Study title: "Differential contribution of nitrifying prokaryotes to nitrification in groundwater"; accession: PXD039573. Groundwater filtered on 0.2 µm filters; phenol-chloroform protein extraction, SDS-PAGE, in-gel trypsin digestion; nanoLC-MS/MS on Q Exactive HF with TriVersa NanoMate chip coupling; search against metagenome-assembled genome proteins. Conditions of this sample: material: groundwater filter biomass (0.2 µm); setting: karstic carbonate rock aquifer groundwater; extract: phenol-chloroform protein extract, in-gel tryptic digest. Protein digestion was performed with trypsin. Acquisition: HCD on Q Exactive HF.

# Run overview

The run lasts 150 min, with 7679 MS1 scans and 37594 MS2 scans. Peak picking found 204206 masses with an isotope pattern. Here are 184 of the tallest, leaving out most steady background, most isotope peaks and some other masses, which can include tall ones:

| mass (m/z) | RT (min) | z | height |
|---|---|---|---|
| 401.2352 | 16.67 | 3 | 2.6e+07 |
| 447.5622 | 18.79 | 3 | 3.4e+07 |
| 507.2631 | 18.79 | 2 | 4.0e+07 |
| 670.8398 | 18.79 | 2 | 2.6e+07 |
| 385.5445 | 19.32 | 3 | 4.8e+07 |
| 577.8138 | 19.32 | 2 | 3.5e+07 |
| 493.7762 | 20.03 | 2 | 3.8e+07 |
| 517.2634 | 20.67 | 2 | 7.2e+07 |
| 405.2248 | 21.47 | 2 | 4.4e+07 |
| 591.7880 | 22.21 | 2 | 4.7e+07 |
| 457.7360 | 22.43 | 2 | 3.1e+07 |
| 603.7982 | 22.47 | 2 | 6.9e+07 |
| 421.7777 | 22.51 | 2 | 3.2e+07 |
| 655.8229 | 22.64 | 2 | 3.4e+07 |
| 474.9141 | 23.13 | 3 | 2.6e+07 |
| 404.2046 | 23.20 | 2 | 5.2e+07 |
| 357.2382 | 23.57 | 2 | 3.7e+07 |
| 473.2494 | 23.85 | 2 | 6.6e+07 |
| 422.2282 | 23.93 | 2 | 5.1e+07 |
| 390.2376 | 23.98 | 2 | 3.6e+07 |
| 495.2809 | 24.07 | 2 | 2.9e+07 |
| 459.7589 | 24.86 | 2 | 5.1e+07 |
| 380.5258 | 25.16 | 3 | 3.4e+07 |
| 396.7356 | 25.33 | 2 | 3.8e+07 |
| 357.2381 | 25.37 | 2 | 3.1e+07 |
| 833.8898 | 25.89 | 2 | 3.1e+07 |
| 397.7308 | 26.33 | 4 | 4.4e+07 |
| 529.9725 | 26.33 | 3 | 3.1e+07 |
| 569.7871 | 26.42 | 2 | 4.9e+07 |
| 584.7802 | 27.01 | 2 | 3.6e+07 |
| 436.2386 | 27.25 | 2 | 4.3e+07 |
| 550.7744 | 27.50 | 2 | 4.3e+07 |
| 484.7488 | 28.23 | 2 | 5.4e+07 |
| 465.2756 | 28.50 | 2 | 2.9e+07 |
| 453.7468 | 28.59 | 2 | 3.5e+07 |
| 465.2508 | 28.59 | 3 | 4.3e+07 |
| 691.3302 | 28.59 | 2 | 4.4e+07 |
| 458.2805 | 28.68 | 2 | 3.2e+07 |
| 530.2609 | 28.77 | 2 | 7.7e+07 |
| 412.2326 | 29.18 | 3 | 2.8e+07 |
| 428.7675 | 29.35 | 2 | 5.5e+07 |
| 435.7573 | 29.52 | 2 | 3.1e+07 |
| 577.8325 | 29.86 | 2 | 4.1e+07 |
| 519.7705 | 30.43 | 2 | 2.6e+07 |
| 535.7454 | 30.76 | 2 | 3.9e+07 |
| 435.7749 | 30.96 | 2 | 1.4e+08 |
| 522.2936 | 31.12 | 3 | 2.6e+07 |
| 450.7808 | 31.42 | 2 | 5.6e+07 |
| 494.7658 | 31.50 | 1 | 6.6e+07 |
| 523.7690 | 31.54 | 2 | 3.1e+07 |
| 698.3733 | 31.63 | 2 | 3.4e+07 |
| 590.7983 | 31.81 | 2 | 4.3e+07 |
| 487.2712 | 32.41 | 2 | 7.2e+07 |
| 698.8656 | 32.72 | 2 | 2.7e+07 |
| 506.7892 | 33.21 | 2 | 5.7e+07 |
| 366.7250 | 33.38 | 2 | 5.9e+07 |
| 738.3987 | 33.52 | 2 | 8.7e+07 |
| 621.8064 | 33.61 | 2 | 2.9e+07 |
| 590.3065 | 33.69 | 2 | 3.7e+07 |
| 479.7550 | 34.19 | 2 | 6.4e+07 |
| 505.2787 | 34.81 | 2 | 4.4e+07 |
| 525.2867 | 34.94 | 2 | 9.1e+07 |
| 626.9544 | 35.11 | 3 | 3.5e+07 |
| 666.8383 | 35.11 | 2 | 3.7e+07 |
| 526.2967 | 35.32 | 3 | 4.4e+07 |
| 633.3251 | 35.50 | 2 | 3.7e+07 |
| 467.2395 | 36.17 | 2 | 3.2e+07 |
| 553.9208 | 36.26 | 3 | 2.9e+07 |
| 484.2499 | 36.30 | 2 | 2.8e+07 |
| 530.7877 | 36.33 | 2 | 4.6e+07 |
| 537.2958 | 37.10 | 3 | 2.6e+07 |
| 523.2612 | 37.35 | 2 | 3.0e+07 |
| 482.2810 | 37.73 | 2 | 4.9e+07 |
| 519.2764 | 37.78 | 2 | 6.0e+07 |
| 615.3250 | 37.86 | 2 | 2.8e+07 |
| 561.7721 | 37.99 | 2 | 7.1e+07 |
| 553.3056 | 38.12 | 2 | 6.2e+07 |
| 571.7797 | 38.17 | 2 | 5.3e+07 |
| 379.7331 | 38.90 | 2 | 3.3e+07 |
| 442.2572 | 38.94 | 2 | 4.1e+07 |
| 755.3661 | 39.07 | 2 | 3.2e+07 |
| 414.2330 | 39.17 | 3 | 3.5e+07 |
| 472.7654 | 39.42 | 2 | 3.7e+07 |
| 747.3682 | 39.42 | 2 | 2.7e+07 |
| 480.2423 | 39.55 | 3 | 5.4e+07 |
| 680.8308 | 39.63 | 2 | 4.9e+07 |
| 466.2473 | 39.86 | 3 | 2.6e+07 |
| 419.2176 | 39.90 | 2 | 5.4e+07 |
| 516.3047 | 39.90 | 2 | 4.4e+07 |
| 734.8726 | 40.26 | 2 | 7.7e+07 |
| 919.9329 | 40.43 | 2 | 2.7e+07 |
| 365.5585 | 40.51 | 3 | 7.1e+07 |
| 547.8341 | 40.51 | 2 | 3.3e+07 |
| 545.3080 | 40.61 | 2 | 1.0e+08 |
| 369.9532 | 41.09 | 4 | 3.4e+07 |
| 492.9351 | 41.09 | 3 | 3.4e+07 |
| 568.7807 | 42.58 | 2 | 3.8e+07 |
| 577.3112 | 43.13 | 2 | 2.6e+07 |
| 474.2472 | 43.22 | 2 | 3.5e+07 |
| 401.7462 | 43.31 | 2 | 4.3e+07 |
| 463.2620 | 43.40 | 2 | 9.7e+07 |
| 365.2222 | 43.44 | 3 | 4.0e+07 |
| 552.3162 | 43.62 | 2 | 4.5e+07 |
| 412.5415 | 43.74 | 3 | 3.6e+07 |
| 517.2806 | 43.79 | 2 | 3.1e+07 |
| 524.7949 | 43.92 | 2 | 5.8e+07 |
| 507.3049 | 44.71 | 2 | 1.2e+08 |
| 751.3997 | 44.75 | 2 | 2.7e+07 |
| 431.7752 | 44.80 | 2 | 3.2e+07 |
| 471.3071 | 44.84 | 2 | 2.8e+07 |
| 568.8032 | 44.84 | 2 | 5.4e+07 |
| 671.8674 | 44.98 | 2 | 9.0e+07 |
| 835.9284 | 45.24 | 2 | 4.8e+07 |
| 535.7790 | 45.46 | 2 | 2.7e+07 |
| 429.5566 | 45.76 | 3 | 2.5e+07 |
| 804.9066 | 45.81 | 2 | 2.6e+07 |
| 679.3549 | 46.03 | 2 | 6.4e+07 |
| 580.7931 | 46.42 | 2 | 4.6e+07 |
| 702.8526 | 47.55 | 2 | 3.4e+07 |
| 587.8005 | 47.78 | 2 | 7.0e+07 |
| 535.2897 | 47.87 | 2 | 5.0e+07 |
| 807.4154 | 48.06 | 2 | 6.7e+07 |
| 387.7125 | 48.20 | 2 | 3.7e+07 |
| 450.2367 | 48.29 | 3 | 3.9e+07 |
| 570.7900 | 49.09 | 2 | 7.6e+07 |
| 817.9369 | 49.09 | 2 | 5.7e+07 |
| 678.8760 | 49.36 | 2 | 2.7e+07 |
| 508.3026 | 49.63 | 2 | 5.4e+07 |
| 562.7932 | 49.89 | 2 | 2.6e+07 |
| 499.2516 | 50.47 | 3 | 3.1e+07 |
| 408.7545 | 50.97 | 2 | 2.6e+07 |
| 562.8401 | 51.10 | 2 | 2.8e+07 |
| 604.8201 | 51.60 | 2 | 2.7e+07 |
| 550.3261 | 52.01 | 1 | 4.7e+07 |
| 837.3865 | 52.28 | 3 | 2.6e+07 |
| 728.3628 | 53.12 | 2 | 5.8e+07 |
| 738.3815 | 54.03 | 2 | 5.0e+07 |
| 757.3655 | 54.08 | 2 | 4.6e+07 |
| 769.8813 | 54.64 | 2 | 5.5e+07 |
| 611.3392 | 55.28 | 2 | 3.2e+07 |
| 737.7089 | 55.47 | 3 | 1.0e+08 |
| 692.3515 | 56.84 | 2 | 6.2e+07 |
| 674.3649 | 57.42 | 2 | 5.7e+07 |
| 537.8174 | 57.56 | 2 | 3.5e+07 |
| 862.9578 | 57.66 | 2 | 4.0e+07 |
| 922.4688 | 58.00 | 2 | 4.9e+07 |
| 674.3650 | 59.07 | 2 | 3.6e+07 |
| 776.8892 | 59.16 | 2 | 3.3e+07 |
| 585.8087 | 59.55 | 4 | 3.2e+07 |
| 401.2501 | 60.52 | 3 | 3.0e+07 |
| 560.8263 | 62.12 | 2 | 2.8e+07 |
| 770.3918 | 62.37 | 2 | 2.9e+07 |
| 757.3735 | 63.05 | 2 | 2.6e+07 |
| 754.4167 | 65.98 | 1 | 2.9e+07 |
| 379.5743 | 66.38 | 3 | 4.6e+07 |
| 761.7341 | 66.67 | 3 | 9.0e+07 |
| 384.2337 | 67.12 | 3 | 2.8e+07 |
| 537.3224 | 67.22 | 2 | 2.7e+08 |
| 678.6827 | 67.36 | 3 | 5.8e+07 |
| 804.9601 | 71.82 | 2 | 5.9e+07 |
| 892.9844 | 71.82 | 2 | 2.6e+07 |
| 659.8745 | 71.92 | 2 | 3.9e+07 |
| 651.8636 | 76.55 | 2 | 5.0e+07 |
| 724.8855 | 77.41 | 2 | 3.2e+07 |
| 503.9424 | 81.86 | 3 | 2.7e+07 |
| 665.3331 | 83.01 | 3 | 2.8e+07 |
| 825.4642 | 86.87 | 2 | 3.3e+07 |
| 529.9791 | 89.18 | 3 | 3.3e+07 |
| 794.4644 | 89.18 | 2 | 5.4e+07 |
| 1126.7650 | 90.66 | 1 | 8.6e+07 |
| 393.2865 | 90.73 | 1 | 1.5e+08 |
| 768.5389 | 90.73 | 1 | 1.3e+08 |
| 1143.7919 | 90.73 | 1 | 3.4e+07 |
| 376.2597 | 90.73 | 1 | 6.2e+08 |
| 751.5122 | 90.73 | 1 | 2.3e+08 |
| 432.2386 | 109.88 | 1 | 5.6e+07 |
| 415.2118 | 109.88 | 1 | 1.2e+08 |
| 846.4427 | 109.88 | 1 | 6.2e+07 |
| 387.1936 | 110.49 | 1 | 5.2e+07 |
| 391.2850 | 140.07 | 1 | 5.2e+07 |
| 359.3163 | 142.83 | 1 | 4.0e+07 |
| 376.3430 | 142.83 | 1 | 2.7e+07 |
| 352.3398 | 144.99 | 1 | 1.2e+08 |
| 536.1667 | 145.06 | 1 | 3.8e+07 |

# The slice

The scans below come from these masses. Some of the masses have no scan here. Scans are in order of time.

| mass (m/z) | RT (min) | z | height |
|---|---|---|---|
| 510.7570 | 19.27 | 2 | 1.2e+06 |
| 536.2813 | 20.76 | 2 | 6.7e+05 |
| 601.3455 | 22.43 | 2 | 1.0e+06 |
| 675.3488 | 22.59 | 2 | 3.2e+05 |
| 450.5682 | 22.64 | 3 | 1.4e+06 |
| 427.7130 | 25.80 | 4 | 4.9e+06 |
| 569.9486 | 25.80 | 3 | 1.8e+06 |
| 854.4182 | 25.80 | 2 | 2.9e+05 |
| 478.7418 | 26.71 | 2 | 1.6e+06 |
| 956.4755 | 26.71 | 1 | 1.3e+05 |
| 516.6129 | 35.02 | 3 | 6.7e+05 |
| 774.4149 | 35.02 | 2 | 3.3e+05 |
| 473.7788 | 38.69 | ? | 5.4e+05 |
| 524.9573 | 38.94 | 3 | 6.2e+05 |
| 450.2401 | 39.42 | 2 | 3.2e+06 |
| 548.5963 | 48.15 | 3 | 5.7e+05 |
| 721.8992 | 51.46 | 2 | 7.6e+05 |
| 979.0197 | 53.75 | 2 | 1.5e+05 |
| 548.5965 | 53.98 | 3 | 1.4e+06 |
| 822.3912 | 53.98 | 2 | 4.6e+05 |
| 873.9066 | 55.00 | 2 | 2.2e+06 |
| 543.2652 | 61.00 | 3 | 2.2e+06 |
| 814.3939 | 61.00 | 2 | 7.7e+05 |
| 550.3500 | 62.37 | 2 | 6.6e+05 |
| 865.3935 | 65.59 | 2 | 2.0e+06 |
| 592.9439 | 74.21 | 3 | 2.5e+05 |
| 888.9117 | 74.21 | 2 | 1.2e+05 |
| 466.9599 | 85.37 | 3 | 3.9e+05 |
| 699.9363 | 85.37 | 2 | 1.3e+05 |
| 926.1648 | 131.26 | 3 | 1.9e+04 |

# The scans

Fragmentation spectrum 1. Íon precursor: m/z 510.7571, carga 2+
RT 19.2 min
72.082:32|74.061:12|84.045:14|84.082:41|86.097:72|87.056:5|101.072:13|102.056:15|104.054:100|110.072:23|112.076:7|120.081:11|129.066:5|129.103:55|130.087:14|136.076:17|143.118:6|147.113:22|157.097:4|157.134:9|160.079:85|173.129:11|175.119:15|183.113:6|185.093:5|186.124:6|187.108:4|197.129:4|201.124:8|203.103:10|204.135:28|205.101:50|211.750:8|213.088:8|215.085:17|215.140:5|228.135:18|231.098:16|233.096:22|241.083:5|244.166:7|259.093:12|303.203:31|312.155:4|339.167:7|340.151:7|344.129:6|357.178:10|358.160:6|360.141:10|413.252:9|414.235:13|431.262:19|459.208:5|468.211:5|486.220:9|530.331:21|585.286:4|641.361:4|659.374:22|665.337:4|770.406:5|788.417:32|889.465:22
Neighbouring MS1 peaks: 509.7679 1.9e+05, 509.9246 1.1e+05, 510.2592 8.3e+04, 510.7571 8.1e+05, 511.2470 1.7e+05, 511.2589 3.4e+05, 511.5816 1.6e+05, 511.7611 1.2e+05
Call: MTEEVQVGK, 0.99
Identified fragments:
mz,ion
72.082,imm(V)
74.061,imm(T)
84.045,imm(E-18)
84.082,imm(K-17)
101.072,imm(Q)
102.056,imm(E)
104.054,imm(M)
129.103,y1-18
130.087,y1-17
147.113,y1
157.097,int(VG)
186.124,y2-18
187.108,y2-17
203.103,int(TE-28)
204.135,y2
205.101,a2
213.088,int(TE-18)
215.085,b2-18
228.135,int(VQ)
231.098,int(TE)
233.096,b2
241.083,int(EE-18)
259.093,int(EE)
303.203,y3
339.167,int(EVQ-18)
340.151,int(EEV-18)
344.129,b3-18
357.178,int(EVQ)
358.160,int(EEV)
360.141,int(TEE)
413.252,y4-18
414.235,y4-17
431.262,y4
459.208,int(TEEV)
486.220,int(EEVQ)
530.331,y5
641.361,y6-18
659.374,y6
770.406,y7-18
788.417,y7
889.465,y8

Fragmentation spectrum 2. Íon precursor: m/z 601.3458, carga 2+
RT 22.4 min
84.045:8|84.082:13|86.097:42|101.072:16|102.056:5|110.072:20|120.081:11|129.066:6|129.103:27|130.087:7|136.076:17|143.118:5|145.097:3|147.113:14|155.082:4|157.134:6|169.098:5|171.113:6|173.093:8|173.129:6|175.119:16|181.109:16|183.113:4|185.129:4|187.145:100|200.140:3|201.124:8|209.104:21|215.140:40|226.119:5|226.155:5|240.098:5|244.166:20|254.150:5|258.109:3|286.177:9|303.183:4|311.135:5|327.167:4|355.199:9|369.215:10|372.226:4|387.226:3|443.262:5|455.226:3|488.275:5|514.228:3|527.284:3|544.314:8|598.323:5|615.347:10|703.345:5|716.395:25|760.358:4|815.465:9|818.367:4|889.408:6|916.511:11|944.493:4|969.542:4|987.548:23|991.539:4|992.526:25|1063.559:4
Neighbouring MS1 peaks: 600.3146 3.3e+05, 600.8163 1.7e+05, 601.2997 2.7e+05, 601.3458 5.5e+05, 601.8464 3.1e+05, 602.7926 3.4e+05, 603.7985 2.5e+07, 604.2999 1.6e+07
Call: TIATVTATAQPK, 0.99
Identified fragments:
mz,ion
84.045,imm(Q-17)
84.082,imm(K-17)
86.097,imm(L/I)
101.072,imm(Q)
129.103,y1-18
130.087,y1-17
145.097,int(AT-28)
147.113,y1
155.082,int(AT-18)
157.134,int(IA-28)
173.093,int(AT)
173.129,int(TV-28)
183.113,int(TV-18)
185.129,int(IA)
187.145,a2
201.124,int(TV)
215.140,b2
226.119,int(QP)
226.155,y2-18
244.166,y2
286.177,b3
355.199,y3-17
369.215,b4-18
372.226,y3
387.226,b4
443.262,y4
527.284,y5-17
544.314,y5
598.323,y6-17
615.347,y6
716.395,y7
815.465,y8
916.511,y9
969.542,y10-18
987.548,y10

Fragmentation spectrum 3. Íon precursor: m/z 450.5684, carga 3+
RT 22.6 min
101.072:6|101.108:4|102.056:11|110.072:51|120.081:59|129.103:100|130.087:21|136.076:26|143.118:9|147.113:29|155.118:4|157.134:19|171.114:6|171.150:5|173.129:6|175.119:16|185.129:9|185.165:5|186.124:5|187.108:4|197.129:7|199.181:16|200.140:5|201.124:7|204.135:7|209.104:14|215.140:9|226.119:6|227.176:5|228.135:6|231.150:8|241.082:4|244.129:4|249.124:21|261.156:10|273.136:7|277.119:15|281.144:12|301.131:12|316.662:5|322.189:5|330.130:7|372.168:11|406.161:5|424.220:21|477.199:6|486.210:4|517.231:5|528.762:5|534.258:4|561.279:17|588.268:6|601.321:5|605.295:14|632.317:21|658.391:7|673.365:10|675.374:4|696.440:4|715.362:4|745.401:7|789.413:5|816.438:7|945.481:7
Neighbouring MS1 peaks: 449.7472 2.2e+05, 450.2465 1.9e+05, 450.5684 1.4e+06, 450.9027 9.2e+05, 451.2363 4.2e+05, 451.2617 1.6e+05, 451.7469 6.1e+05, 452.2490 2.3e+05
Call: KFEEAIAHYNK, 0.99
Identified fragments:
mz,ion
101.108,a1
102.056,imm(E)
110.072,imm(H)
120.081,imm(F)
129.103,y1-18
130.087,y1-17
136.076,imm(Y)
147.113,y1
157.134,int(AI-28)
185.129,int(AI)
209.104,int(AH)
244.129,y2-17
249.124,int(FE-28)
261.156,y2
273.136,int(HY-28)
277.119,int(FE)
281.144,y4^2
301.131,int(HY)
316.662,y5^2
322.189,int(IAH)
330.130,int(EEA)
372.168,int(AHY)
406.161,int(FEE)
424.220,y3
477.199,int(FEEA)
486.210,int(AHYN)
517.231,b4-17
528.762,y9-18^2
534.258,b4
561.279,y4
588.268,b5-17
605.295,b5
632.317,y5
745.401,y6
789.413,b7
816.438,y7
945.481,y8

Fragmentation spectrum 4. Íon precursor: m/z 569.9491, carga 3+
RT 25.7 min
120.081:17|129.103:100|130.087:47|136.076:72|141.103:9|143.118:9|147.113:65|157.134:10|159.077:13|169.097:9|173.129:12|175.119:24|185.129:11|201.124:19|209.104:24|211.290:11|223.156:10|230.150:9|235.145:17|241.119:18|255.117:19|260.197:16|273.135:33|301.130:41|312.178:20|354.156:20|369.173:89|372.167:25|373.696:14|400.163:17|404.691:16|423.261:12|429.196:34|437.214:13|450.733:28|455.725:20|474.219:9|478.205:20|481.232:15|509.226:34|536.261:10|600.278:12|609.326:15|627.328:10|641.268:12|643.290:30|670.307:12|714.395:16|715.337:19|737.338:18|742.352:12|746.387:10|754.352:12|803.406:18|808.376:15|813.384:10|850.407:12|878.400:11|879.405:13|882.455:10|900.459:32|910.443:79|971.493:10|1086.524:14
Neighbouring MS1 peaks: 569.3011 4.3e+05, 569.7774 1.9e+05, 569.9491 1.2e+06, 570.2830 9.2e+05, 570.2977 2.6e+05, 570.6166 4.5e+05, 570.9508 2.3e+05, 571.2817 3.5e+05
Call: HYAHIDAPGHADYIK, 0.99
Identified fragments:
mz,ion
129.103,y1-18
130.087,y1-17
136.076,imm(Y)
141.103,int(AP-28)
147.113,y1
169.097,int(AP)
209.104,int(AH)
255.117,b4^2
260.197,y2
273.135,a2
301.130,b2
354.156,b3-18
369.173,b6^2
372.167,b3
373.696,y6^2
404.691,b7^2
423.261,y3
437.214,int(AHID)
450.733,y8^2
478.205,int(PGHAD)
481.232,a4
509.226,b4
609.326,y5
641.268,int(PGHADY)
643.290,b12^2
737.338,b6
746.387,y6
803.406,y7
808.376,b7
882.455,y8-18
900.459,y8
971.493,y9
1086.524,y10

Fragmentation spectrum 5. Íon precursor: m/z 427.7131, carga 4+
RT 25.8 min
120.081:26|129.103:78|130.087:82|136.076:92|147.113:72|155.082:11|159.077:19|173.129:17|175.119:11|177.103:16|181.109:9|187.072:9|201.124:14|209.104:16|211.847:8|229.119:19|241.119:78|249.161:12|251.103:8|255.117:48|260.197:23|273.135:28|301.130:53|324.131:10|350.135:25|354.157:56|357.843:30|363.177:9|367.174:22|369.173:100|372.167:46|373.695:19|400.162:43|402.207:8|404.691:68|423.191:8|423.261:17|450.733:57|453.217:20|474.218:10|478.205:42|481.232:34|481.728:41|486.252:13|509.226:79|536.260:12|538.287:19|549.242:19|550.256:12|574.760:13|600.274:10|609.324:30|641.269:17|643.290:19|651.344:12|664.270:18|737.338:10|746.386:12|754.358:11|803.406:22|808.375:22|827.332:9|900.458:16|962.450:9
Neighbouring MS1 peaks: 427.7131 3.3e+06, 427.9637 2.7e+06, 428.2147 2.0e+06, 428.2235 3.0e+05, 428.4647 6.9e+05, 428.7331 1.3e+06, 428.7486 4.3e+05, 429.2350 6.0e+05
The same neutral mass as scan 4, at another charge and at about the same time. Shared peaks include that scan's y2, y3, y5, y6, y6^2, y7, y8 and y8^2.
Call: HYAHIDAPGHADYIK, 0.99
Identified fragments:
mz,ion
129.103,y1-18
130.087,y1-17
136.076,imm(Y)
147.113,y1
155.082,int(PG)
159.077,int(DA-28)
181.109,int(AH-28)
187.072,int(DA)
201.124,int(ID-28)
209.104,int(AH)
229.119,int(ID)
255.117,b4^2
260.197,y2
273.135,a2
301.130,b2
324.131,int(HAD)
350.135,int(ADY)
354.157,b3-18
363.177,int(APGH)
367.174,b10^3
369.173,b6^2
372.167,b3
373.695,y6^2
402.207,y7^2
404.691,b7^2
423.261,y3
450.733,y8^2
453.217,b8^2
478.205,int(PGHAD)
481.232,a4
481.728,b9^2
486.252,y9^2
509.226,b4
538.287,y4
550.256,b10^2
609.324,y5
641.269,int(PGHADY)
643.290,b12^2
737.338,b6
746.386,y6
803.406,y7
808.375,b7
900.458,y8
962.450,b9

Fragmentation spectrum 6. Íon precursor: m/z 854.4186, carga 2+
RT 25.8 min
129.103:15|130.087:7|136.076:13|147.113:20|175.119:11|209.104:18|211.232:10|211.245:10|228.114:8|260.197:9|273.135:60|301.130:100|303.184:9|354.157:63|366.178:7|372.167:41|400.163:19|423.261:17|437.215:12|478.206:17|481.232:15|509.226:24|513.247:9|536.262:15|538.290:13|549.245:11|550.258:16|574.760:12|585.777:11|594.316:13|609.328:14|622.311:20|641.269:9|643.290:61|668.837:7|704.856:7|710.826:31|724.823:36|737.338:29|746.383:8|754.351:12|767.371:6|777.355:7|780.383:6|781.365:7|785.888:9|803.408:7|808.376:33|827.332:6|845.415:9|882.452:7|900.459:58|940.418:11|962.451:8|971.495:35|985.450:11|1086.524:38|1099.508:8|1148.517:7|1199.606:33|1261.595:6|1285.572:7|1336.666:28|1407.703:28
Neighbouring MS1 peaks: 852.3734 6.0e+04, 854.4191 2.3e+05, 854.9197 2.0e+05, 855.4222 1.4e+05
Same neutral mass as scan 5, in a different charge state and at about the same time. The peaks in common include that scan's y1, y2, y3, y4, y5, y6, y7 and y8.
Call: HYAHIDAPGHADYIK, 0.99
Identified fragments:
mz,ion
129.103,y1-18
130.087,y1-17
136.076,imm(Y)
147.113,y1
209.104,int(AH)
260.197,y2
273.135,a2
301.130,b2
354.157,b3-18
366.178,int(HID)
372.167,b3
423.261,y3
437.215,int(AHID)
478.206,int(PGHAD)
481.232,a4
509.226,b4
538.290,y4
550.258,b10^2
585.777,b11^2
594.316,a5
609.328,y5
622.311,b5
641.269,int(PGHADY)
643.290,b12^2
668.837,y12^2
724.823,b13^2
737.338,b6
746.383,y6
780.383,a7
781.365,b14^2
785.888,y14^2
803.408,y7
808.376,b7
845.415,parent-18^2
882.452,y8-18
900.459,y8
962.451,b9
971.495,y9
1086.524,y10
1099.508,b10
1199.606,y11
1285.572,b12
1336.666,y12
1407.703,y13

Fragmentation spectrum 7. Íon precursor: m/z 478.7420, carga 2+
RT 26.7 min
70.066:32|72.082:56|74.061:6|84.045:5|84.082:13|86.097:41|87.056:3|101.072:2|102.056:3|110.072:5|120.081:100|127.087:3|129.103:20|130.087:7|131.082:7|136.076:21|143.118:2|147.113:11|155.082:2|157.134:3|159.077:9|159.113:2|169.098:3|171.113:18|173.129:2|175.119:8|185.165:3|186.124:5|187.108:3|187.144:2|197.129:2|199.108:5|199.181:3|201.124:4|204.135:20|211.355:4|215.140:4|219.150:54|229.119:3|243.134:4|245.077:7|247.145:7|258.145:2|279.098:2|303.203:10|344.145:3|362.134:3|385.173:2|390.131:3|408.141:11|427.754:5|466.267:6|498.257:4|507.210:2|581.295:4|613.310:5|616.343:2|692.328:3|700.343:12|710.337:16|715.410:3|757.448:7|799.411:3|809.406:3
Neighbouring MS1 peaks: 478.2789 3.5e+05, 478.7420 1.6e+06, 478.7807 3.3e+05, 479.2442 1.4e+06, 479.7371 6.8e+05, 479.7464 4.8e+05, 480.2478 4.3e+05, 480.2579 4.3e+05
Call: FVEDYVGK, 0.99
Identified fragments:
mz,ion
72.082,imm(V)
84.045,imm(E-18)
84.082,imm(K-17)
102.056,imm(E)
120.081,imm(F)
129.103,y1-18
130.087,y1-17
136.076,imm(Y)
147.113,y1
186.124,y2-18
187.108,y2-17
201.124,int(VE-28)
204.135,y2
219.150,a2
229.119,int(VE)
245.077,int(ED)
247.145,b2
279.098,int(DY)
303.203,y3
344.145,int(VED)
390.131,int(EDY-18)
408.141,int(EDY)
466.267,y4
507.210,int(VEDY)
581.295,y5
692.328,y6-18
710.337,y6
809.406,y7

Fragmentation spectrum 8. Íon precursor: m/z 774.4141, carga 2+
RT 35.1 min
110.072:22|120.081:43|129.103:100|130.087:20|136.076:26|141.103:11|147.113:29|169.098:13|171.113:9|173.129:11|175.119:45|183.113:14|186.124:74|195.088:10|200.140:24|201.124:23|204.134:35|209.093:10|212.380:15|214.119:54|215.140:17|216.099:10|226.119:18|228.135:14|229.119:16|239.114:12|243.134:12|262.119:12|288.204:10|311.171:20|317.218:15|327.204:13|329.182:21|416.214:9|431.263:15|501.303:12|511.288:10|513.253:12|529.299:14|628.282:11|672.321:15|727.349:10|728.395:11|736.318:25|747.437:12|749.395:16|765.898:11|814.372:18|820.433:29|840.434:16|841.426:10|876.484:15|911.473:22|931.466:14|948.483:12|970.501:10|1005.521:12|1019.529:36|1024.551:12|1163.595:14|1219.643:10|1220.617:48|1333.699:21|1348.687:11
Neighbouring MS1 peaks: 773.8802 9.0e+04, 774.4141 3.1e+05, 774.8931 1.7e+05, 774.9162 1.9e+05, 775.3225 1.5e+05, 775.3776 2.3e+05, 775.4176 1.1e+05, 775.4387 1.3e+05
Call: KAESIAQAGNFNLGK, 0.99
Identified fragments:
mz,ion
120.081,imm(F)
129.103,y1-18
130.087,y1-17
147.113,y1
183.113,b2-17
186.124,y2-18
200.140,b2
204.134,y2
311.171,b3-18
317.218,y3
329.182,b3
416.214,b4
431.263,y4
501.303,a5
511.288,b5-18
529.299,b5
728.395,b7
749.395,y7
765.898,parent-17^2
820.433,y8
931.466,y9-17
948.483,y9
970.501,b10
1019.529,y10
1219.643,y12
1348.687,y13

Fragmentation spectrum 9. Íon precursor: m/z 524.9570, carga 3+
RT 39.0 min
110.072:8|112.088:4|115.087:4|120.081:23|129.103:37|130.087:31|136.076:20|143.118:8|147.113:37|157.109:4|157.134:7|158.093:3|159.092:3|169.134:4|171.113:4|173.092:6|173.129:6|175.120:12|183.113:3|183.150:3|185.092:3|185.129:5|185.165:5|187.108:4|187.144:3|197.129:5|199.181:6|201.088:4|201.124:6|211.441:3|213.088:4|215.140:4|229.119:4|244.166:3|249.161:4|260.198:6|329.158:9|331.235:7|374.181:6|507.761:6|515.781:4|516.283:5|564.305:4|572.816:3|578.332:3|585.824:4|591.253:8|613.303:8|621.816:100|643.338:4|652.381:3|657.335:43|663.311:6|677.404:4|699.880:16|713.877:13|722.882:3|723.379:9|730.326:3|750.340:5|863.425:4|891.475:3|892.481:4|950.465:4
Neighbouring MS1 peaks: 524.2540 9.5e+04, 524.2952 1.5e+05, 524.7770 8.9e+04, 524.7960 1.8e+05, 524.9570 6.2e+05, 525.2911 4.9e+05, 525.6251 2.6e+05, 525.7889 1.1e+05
Call: RGDFDRPVAIDALK, 0.98
Identified fragments:
mz,ion
112.088,imm(R-17)
120.081,imm(F)
129.103,y1-18
130.087,y1-17
143.118,int(VA-28)
147.113,y1
157.134,int(AI-28)
169.134,int(PV-28)
171.113,int(VA)
185.129,int(AI)
197.129,int(PV)
201.124,int(ID-28)
229.119,int(ID)
260.198,y2
329.158,b3
331.235,y3
374.181,b6^2
507.761,b9^2
564.305,b10^2
591.253,b5
613.303,b11-17^2
621.816,b11^2
657.335,b12^2
699.880,y13-18^2
713.877,b13^2
730.326,b6-17

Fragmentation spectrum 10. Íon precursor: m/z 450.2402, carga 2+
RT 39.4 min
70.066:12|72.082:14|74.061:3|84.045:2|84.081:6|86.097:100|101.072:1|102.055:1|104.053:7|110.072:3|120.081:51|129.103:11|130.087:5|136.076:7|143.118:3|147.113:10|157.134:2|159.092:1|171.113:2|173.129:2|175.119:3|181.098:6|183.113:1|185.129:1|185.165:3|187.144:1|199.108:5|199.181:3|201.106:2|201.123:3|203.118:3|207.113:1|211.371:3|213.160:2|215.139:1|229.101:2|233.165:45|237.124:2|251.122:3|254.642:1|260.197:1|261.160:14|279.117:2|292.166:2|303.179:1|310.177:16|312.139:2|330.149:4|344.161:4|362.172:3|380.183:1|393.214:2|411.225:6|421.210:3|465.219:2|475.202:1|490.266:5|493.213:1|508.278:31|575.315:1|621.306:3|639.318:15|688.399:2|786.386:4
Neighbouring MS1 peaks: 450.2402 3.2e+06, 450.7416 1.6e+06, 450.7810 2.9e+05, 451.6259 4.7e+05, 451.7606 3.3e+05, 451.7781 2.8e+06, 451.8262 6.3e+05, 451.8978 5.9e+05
Call: LFMPTYK, 0.95
Identified fragments:
mz,ion
70.066,imm(P)
74.061,imm(T)
84.081,imm(K-17)
86.097,imm(L/I)
104.053,imm(M)
120.081,imm(F)
129.103,y1-18
130.087,y1-17
136.076,imm(Y)
147.113,y1
171.113,int(PT-28)
181.098,int(PT-18)
199.108,int(PT)
201.106,int(MP-28)
229.101,int(MP)
233.165,a2
251.122,int(FM-28)
254.642,y4^2
261.160,b2
279.117,int(FM)
292.166,y2-18
310.177,y2
312.139,int(MPT-18)
330.149,int(MPT)
344.161,int(PTY-18)
362.172,int(PTY)
393.214,y3-18
411.225,y3
490.266,y4-18
493.213,int(MPTY)
508.278,y4
621.306,y5-18
639.318,y5
786.386,y6

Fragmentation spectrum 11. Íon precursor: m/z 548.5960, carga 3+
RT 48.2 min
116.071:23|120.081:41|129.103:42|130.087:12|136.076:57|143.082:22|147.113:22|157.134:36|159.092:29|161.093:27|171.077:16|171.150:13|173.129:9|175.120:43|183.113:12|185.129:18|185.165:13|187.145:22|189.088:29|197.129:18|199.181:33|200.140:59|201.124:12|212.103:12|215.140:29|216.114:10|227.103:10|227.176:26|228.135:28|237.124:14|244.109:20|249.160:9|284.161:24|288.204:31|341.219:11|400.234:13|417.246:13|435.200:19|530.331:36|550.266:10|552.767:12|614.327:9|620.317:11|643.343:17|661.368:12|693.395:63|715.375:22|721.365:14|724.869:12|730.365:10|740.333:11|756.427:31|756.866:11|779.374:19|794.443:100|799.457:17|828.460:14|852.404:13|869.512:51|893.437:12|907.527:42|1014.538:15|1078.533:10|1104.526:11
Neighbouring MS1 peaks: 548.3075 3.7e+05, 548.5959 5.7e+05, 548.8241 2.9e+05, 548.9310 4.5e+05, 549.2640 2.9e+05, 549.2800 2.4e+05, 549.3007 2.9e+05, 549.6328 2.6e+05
Call: MPEAHWLTQVM[Oxidation]ER, 0.60
Identified fragments:
mz,ion
159.092,imm(W)
175.120,y1
550.266,y4
614.327,y5-64
715.375,y6-64
724.869,y12-64^2
756.866,y12^2
779.374,y6
828.460,y7-64
1014.538,y8-64
1078.533,y8

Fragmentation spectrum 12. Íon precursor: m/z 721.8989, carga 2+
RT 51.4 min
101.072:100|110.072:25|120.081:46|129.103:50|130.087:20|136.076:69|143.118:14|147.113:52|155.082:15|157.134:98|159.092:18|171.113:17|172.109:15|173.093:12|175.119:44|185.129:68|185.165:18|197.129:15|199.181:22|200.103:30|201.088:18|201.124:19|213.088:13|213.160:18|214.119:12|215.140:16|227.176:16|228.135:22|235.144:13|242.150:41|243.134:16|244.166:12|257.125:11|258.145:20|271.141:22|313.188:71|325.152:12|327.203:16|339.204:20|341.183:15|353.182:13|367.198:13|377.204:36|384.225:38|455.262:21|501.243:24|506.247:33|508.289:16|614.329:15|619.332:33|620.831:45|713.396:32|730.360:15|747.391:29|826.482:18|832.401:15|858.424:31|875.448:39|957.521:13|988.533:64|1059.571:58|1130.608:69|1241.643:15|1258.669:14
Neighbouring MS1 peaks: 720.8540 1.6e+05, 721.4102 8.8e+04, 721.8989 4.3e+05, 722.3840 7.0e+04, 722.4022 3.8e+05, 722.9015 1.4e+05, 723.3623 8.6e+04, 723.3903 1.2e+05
Call: ALQAALQQLETEK, 0.99
Identified fragments:
mz,ion
101.072,imm(Q)
129.103,y1-18
130.087,y1-17
147.113,y1
157.134,a2
172.109,int(QA-28)
185.129,b2
200.103,int(QA)
215.140,int(LE-28)
242.150,int(LQ)
243.134,int(LE)
257.125,int(QQ)
258.145,y2-18
271.141,int(QAA)
313.188,b3
367.198,b4-17
377.204,y3
384.225,b4
455.262,b5
506.247,y4
619.332,y5
620.831,y11-18^2
730.360,y6-17
747.391,y6
858.424,y7-17
875.448,y7
988.533,y8
1059.571,y9
1130.608,y10
1241.643,y11-17
1258.669,y11

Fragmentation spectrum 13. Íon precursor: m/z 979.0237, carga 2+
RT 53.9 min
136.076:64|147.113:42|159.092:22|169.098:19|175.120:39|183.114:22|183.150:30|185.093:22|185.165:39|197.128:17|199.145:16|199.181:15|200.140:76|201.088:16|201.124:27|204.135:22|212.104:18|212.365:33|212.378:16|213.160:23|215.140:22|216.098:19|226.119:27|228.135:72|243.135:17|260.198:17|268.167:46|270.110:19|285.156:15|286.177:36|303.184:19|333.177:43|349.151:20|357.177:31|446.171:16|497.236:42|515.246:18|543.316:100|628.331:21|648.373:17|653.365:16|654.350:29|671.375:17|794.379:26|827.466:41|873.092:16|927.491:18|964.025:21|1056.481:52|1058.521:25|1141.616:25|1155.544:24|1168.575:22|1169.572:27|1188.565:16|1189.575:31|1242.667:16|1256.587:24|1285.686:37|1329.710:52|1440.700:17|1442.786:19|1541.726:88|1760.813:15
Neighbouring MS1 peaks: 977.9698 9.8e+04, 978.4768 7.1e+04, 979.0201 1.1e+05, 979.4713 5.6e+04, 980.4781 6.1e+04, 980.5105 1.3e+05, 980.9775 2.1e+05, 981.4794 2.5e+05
Call: NIESAISVSN[Deamidated]LGVQPIADK as its M+1 isotope, 0.65; or NIESAISVSNLGVQPIADK as its M+2 isotope, 0.25
Either deamidation, or the instrument picked a heavier isotope.
Identified fragments (top candidate):
mz,ion
147.113,y1
200.140,a2
228.135,b2
285.156,int(GVQ)
333.177,y3
357.177,b3
497.236,b5-18
515.246,b5
543.316,y5
628.331,b6
653.365,y6-18
654.350,y6-17
671.375,y6
827.466,y8
1168.575,b12-18
1169.572,b12-17

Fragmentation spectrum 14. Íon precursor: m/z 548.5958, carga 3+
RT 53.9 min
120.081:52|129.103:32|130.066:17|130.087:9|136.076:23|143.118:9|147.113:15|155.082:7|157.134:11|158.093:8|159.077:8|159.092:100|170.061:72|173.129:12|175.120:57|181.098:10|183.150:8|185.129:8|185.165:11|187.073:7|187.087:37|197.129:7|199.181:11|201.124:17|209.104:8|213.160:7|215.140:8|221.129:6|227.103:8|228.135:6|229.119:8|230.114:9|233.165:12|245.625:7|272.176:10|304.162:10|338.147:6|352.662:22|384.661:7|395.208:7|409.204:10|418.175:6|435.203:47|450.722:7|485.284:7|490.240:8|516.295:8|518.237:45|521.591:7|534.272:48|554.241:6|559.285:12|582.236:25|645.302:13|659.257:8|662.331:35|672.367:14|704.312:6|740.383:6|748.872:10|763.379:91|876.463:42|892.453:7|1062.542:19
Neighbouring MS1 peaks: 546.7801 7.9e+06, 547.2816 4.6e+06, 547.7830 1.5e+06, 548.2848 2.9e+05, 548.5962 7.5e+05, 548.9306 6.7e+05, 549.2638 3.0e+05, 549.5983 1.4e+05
Call: M[Oxidation]PEAHWLTQVMER, 0.99
Identified fragments:
mz,ion
158.093,y1-17
159.092,imm(W)
175.120,y1
181.098,b2-64
197.129,int(LT-18)
209.104,int(AH)
215.140,int(LT)
227.103,int(PE)
228.135,int(QV)
230.114,int(TQ)
304.162,y2
338.147,int(EAH)
384.661,b6^2
418.175,y3-17
435.203,y3
518.237,b5-64
534.272,y4
554.241,a5
582.236,b5
645.302,y5-17
662.331,y5
704.312,b6-64
748.872,y12^2
763.379,y6
876.463,y7
1062.542,y8

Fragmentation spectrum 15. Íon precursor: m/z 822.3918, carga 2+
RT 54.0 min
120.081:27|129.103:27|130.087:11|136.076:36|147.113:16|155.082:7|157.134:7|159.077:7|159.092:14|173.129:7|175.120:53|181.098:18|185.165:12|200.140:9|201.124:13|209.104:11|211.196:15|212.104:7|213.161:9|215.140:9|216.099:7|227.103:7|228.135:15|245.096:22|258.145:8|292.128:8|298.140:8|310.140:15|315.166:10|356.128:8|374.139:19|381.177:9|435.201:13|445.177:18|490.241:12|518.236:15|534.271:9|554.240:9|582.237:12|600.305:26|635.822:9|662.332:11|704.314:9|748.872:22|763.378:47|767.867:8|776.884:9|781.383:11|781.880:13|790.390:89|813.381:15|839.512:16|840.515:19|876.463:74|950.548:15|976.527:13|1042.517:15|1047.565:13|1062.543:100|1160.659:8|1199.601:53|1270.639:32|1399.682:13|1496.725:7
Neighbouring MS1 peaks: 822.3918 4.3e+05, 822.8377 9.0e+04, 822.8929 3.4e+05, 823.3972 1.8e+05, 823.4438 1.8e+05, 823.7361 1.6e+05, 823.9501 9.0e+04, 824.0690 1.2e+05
Same neutral mass as scan 14, at another charge and at about the same time. Shared peaks include scan 14's y1, y3, y4, y5, y6, y7, y8 and y12^2.
Call: M[Oxidation]PEAHWLTQVMER, 0.99
Identified fragments:
mz,ion
159.092,imm(W)
175.120,y1
181.098,b2-64
200.140,int(QV-28)
209.104,int(AH)
215.140,int(LT)
227.103,int(PE)
228.135,int(QV)
245.096,b2
298.140,int(PEA)
310.140,b3-64
356.128,b3-18
374.139,b3
381.177,b4-64
435.201,y3
445.177,b4
518.236,b5-64
534.271,y4
554.240,a5
582.237,b5
600.305,y9^2
635.822,y10^2
662.332,y5
704.314,b6-64
748.872,y12^2
763.378,y6
790.390,parent-64^2
813.381,parent-18^2
876.463,y7
1062.543,y8
1199.601,y9
1270.639,y10
1399.682,y11
1496.725,y12

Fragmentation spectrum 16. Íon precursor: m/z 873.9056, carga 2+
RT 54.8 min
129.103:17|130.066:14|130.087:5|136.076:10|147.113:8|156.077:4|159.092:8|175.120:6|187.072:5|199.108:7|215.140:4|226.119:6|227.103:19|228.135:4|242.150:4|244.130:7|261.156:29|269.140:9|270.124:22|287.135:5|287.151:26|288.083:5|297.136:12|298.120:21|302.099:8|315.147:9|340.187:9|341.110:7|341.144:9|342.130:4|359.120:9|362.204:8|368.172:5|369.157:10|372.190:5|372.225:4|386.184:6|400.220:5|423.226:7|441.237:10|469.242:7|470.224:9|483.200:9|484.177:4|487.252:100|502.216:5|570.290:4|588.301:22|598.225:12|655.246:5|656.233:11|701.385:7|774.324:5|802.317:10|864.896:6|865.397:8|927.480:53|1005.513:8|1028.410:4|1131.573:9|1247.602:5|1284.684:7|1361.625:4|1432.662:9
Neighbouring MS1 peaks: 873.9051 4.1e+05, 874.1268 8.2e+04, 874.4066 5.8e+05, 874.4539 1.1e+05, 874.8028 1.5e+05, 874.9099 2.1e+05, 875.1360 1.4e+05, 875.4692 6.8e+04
Call: QWADDGFPELTPENK, 0.99
Identified fragments:
mz,ion
129.103,y1-18
130.087,y1-17
147.113,y1
159.092,imm(W)
187.072,int(AD)
199.108,int(TP)
215.140,int(LT)
227.103,int(PE)
244.130,y2-17
261.156,y2
287.151,a2
288.083,int(DDG)
297.136,b2-18
298.120,b2-17
302.099,int(ADD)
315.147,b2
340.187,int(PEL)
341.144,int(PEN)
359.120,int(ADDG)
368.172,b3-18
369.157,b3-17
372.190,y3-18
386.184,b3
441.237,int(PELT)
469.242,y4-18
470.224,y4-17
483.200,b4-18
487.252,y4
570.290,y5-18
588.301,y5
598.225,b5-18
655.246,b6-18
656.233,b6-17
701.385,y6
802.317,b7-18
864.896,parent-18^2
865.397,parent-17^2
927.480,y8
1028.410,b9-18
1131.573,y10
1361.625,y12
1432.662,y13

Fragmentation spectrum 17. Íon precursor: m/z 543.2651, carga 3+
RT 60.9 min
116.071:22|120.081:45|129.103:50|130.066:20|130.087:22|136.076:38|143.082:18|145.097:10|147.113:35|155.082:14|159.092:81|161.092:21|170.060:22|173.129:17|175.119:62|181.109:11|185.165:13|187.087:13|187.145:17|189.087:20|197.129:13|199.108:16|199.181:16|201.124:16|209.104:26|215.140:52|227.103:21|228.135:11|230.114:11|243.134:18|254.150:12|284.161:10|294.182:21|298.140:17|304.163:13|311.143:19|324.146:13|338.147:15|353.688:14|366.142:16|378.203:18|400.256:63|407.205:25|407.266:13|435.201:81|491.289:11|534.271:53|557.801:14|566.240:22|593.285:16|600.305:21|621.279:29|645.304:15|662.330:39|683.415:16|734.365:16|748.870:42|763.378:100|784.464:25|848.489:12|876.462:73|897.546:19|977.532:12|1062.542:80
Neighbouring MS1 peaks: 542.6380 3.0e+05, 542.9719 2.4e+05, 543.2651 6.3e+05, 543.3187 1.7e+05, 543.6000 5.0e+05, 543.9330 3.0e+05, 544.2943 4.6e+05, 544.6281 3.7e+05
Relative to scan 14, the neutral mass is about 15.99 Da lighter. Shared peaks include that scan's y2, y3, y4, y5, y6, y7, y8 and y12^2. Moved by the same mass: scan 14's b5 to 566.240.
Call: MPEAHWLTQVMER, 0.99
Identified fragments:
mz,ion
159.092,imm(W)
175.119,y1
298.140,int(PEA)
304.163,y2
338.147,int(EAH)
435.201,y3
534.271,y4
566.240,b5
600.305,y9^2
621.279,int(PEAHW)
645.304,y5-17
662.330,y5
734.365,int(PEAHWL)
748.870,y12^2
763.378,y6
876.462,y7
1062.542,y8

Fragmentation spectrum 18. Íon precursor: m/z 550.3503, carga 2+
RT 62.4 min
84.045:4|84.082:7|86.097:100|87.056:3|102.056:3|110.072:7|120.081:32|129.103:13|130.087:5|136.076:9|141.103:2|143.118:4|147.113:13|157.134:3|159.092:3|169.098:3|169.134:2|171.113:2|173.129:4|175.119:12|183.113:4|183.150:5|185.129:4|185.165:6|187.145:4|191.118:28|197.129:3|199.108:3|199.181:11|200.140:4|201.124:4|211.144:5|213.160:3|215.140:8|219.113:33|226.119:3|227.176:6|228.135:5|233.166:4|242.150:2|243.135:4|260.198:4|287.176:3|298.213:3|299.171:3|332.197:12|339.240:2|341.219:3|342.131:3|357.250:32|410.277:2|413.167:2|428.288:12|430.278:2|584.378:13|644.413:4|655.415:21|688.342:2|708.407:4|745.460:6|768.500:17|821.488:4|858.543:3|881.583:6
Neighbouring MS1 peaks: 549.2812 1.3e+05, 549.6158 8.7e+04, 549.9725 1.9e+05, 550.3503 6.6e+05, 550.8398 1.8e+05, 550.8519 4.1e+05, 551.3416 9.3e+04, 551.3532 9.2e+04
Call: AFILAGVAPLK, 0.99
Identified fragments:
mz,ion
84.082,imm(K-17)
86.097,imm(L/I)
120.081,imm(F)
129.103,y1-18
130.087,y1-17
141.103,int(AP-28)
143.118,int(VA-28)
147.113,y1
157.134,int(LA-28)
169.098,int(AP)
171.113,int(VA)
183.150,int(PL-28)
185.129,int(LA)
191.118,a2
199.181,int(IL-28)
211.144,int(PL)
219.113,b2
227.176,int(IL)
228.135,int(AGV)
242.150,int(LAG)
260.198,y2
298.213,int(ILA)
299.171,int(AGVA)
332.197,b3
339.240,y3-18
341.219,int(LAGV)
357.250,y3
410.277,y4-18
428.288,y4
584.378,y6
655.415,y7
768.500,y8
881.583,y9

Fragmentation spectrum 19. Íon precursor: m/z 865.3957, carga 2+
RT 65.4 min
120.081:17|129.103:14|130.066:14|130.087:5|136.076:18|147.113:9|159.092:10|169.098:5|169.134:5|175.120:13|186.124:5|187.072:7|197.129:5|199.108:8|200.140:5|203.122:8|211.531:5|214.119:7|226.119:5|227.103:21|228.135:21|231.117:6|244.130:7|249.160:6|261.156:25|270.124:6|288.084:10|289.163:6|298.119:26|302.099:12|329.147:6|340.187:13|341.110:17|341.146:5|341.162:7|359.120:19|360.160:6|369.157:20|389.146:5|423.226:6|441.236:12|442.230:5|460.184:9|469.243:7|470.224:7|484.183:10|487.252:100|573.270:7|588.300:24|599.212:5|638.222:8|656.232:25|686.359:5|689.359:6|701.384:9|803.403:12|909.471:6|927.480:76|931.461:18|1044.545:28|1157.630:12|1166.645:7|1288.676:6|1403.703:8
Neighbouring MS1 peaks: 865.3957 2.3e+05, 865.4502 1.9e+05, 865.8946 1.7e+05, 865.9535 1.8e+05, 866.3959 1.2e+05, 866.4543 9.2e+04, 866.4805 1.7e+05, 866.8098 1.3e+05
Compared with scan 16, the neutral mass is about 17.02 Da lighter. The peaks in common include that scan's y1, y2, y4, y5, y6 and y8. Shifted by that mass: that scan's b2 to 298.119, b3 to 369.157.
Call: [Gln->pyro-Glu]-QWADDGFPELTPENK, 0.99
Identified fragments:
mz,ion
120.081,imm(F)
129.103,y1-18
130.087,y1-17
147.113,y1
159.092,imm(W)
187.072,int(AD)
199.108,int(TP)
227.103,int(PE)
244.130,y2-17
261.156,y2
270.124,a2
288.084,int(DDG)
298.119,b2
302.099,int(ADD)
340.187,int(PEL)
341.146,int(PEN)
341.162,a3
359.120,int(ADDG)
369.157,b3
441.236,int(PELT)
469.243,y4-18
470.224,y4-17
484.183,b4
487.252,y4
588.300,y5
599.212,b5
638.222,b6-18
656.232,b6
701.384,y6
909.471,y8-18
927.480,y8

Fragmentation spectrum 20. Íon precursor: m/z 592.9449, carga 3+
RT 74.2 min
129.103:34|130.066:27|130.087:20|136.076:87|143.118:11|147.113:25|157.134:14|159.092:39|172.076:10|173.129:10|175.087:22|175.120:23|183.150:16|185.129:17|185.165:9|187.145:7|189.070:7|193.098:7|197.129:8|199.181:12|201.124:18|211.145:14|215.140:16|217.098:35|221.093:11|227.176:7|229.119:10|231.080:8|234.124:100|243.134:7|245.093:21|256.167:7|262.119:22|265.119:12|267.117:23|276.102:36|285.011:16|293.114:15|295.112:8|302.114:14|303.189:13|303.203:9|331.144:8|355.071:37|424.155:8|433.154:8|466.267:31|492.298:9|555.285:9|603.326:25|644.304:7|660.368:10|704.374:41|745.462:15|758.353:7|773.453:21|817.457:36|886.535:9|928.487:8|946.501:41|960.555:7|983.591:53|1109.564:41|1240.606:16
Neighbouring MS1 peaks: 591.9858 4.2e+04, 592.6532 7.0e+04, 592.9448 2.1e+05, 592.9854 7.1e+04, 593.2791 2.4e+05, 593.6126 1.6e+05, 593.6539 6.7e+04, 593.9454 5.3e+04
Call: NFSGMMYEITHYGVK, 0.99
Identified fragments:
mz,ion
129.103,y1-18
130.087,y1-17
136.076,imm(Y)
147.113,y1
187.145,int(IT-28)
189.070,int(GM)
193.098,int(YG-28)
197.129,int(IT-18)
215.140,int(IT)
221.093,int(YG)
234.124,a2
243.134,int(EI)
245.093,b2-17
262.119,b2
265.119,int(YE-28)
267.117,int(MY-28)
276.102,int(SGM)
293.114,int(YE)
295.112,int(MY)
303.203,y3
331.144,b3-18
424.155,int(MYE)
466.267,y4
555.285,y9^2
603.326,y5
704.374,y6
758.353,y13^2
817.457,y7
928.487,y8-18
946.501,y8
1109.564,y9
1240.606,y10

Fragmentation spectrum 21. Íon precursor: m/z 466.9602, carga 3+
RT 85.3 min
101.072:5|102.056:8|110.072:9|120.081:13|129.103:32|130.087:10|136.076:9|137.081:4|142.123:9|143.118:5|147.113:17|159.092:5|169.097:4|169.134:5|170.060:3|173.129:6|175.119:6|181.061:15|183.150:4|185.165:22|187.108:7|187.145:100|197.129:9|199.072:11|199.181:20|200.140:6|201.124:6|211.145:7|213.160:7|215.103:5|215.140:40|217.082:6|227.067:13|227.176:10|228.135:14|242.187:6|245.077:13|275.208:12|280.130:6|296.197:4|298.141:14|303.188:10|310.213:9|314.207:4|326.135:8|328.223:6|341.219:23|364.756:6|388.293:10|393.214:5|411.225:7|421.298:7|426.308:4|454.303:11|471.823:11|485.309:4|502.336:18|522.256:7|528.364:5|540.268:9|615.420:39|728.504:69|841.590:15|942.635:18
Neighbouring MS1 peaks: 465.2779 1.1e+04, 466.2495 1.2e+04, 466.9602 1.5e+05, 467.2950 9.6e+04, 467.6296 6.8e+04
Call: EDVITILLNLKK, 0.99
Identified fragments:
mz,ion
102.056,a1
129.103,y1-18
130.087,y1-17
147.113,y1
217.082,a2
227.067,b2-18
245.077,b2
275.208,y2
296.197,int(VIT-18)
310.213,int(ITI-18)
314.207,int(VIT)
326.135,b3-18
328.223,int(ITI)
341.219,int(LLN)
364.756,y6^2
388.293,y3
421.298,y7^2
454.303,int(ILLN)
471.823,y8^2
485.309,y4-17
502.336,y4
528.364,y9^2
540.268,b5-18
615.420,y5
728.504,y6
841.590,y7
942.635,y8

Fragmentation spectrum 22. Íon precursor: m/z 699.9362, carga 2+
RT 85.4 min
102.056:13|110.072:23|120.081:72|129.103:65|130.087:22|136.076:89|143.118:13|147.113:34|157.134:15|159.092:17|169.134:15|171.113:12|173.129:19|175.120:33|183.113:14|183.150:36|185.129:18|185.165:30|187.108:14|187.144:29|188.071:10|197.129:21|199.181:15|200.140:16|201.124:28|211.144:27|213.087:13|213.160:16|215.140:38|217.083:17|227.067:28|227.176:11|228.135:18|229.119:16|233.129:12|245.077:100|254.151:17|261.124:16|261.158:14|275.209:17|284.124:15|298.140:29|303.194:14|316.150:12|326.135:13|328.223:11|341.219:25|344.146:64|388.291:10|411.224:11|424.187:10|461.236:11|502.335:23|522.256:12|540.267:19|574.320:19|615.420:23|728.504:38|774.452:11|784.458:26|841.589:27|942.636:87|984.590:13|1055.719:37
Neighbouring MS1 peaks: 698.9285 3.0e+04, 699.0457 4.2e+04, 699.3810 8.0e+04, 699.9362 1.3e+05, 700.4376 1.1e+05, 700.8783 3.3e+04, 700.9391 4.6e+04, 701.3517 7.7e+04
The same neutral mass as scan 21, in a different charge state and at about the same time. Recurring here: that scan's y1, y2, y3, y4, y5, y6, y7 and y8.
Call: EDVITILLNLKK, 0.99
Identified fragments:
mz,ion
102.056,a1
129.103,y1-18
130.087,y1-17
147.113,y1
217.083,a2
227.067,b2-18
245.077,b2
275.209,y2
316.150,a3
326.135,b3-18
328.223,int(ITI)
341.219,int(LLN)
344.146,b3
388.291,y3
502.335,y4
540.267,b5-18
615.420,y5
728.504,y6
841.589,y7
942.636,y8
1055.719,y9

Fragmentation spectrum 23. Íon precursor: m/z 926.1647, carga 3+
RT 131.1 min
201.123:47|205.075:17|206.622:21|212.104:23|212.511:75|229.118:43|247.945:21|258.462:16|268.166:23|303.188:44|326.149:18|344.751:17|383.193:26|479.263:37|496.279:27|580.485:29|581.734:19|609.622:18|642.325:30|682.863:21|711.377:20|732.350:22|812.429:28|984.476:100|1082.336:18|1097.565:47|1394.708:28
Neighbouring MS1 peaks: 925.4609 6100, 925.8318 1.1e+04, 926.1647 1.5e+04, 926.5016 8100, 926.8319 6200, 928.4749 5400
Call: DIFPLGDILADALGPGLLGDAVYNAFK as its M+1 isotope, 0.90
Identified fragments:
mz,ion
201.123,a2
212.104,int(GPG)
229.118,b2
268.166,int(PLG)
383.193,int(PLGD)
479.263,y4
496.279,int(PLGDI)
642.325,y5
682.863,y13^2
711.377,y14^2
812.429,y7
984.476,y9
1097.565,y10

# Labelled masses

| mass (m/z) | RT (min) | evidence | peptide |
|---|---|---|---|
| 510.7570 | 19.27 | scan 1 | MTEEVQVGK |
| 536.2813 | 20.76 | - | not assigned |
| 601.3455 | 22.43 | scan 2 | TIATVTATAQPK |
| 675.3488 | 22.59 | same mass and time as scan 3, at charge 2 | KFEEAIAHYNK |
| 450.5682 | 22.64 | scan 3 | KFEEAIAHYNK |
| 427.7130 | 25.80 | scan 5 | HYAHIDAPGHADYIK |
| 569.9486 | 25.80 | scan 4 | HYAHIDAPGHADYIK |
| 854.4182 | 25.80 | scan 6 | HYAHIDAPGHADYIK |
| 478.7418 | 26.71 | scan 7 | FVEDYVGK |
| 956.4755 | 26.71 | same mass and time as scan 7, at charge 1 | FVEDYVGK |
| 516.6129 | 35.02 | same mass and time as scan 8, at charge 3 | KAESIAQAGNFNLGK |
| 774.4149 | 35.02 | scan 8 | KAESIAQAGNFNLGK |
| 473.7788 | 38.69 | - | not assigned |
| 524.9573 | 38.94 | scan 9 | RGDFDRPVAIDALK |
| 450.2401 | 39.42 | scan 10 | LFMPTYK |
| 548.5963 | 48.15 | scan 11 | MPEAHWLTQVM[Oxidation]ER (uncertain) |
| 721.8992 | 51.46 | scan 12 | ALQAALQQLETEK |
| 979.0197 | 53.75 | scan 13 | NIESAISVSN[Deamidated]LGVQPIADK as its M+1 isotope (uncertain) |
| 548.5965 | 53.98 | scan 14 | M[Oxidation]PEAHWLTQVMER |
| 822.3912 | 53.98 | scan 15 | M[Oxidation]PEAHWLTQVMER |
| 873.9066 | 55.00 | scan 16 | QWADDGFPELTPENK |
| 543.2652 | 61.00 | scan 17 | MPEAHWLTQVMER |
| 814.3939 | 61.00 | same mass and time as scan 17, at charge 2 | MPEAHWLTQVMER |
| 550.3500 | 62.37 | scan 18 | AFILAGVAPLK |
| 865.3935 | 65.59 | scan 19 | [Gln->pyro-Glu]-QWADDGFPELTPENK |
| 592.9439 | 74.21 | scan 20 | NFSGMMYEITHYGVK |
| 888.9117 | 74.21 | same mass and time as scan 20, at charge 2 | NFSGMMYEITHYGVK |
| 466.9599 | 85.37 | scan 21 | EDVITILLNLKK |
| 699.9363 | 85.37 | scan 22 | EDVITILLNLKK |
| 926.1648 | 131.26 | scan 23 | DIFPLGDILADALGPGLLGDAVYNAFK as its M+1 isotope |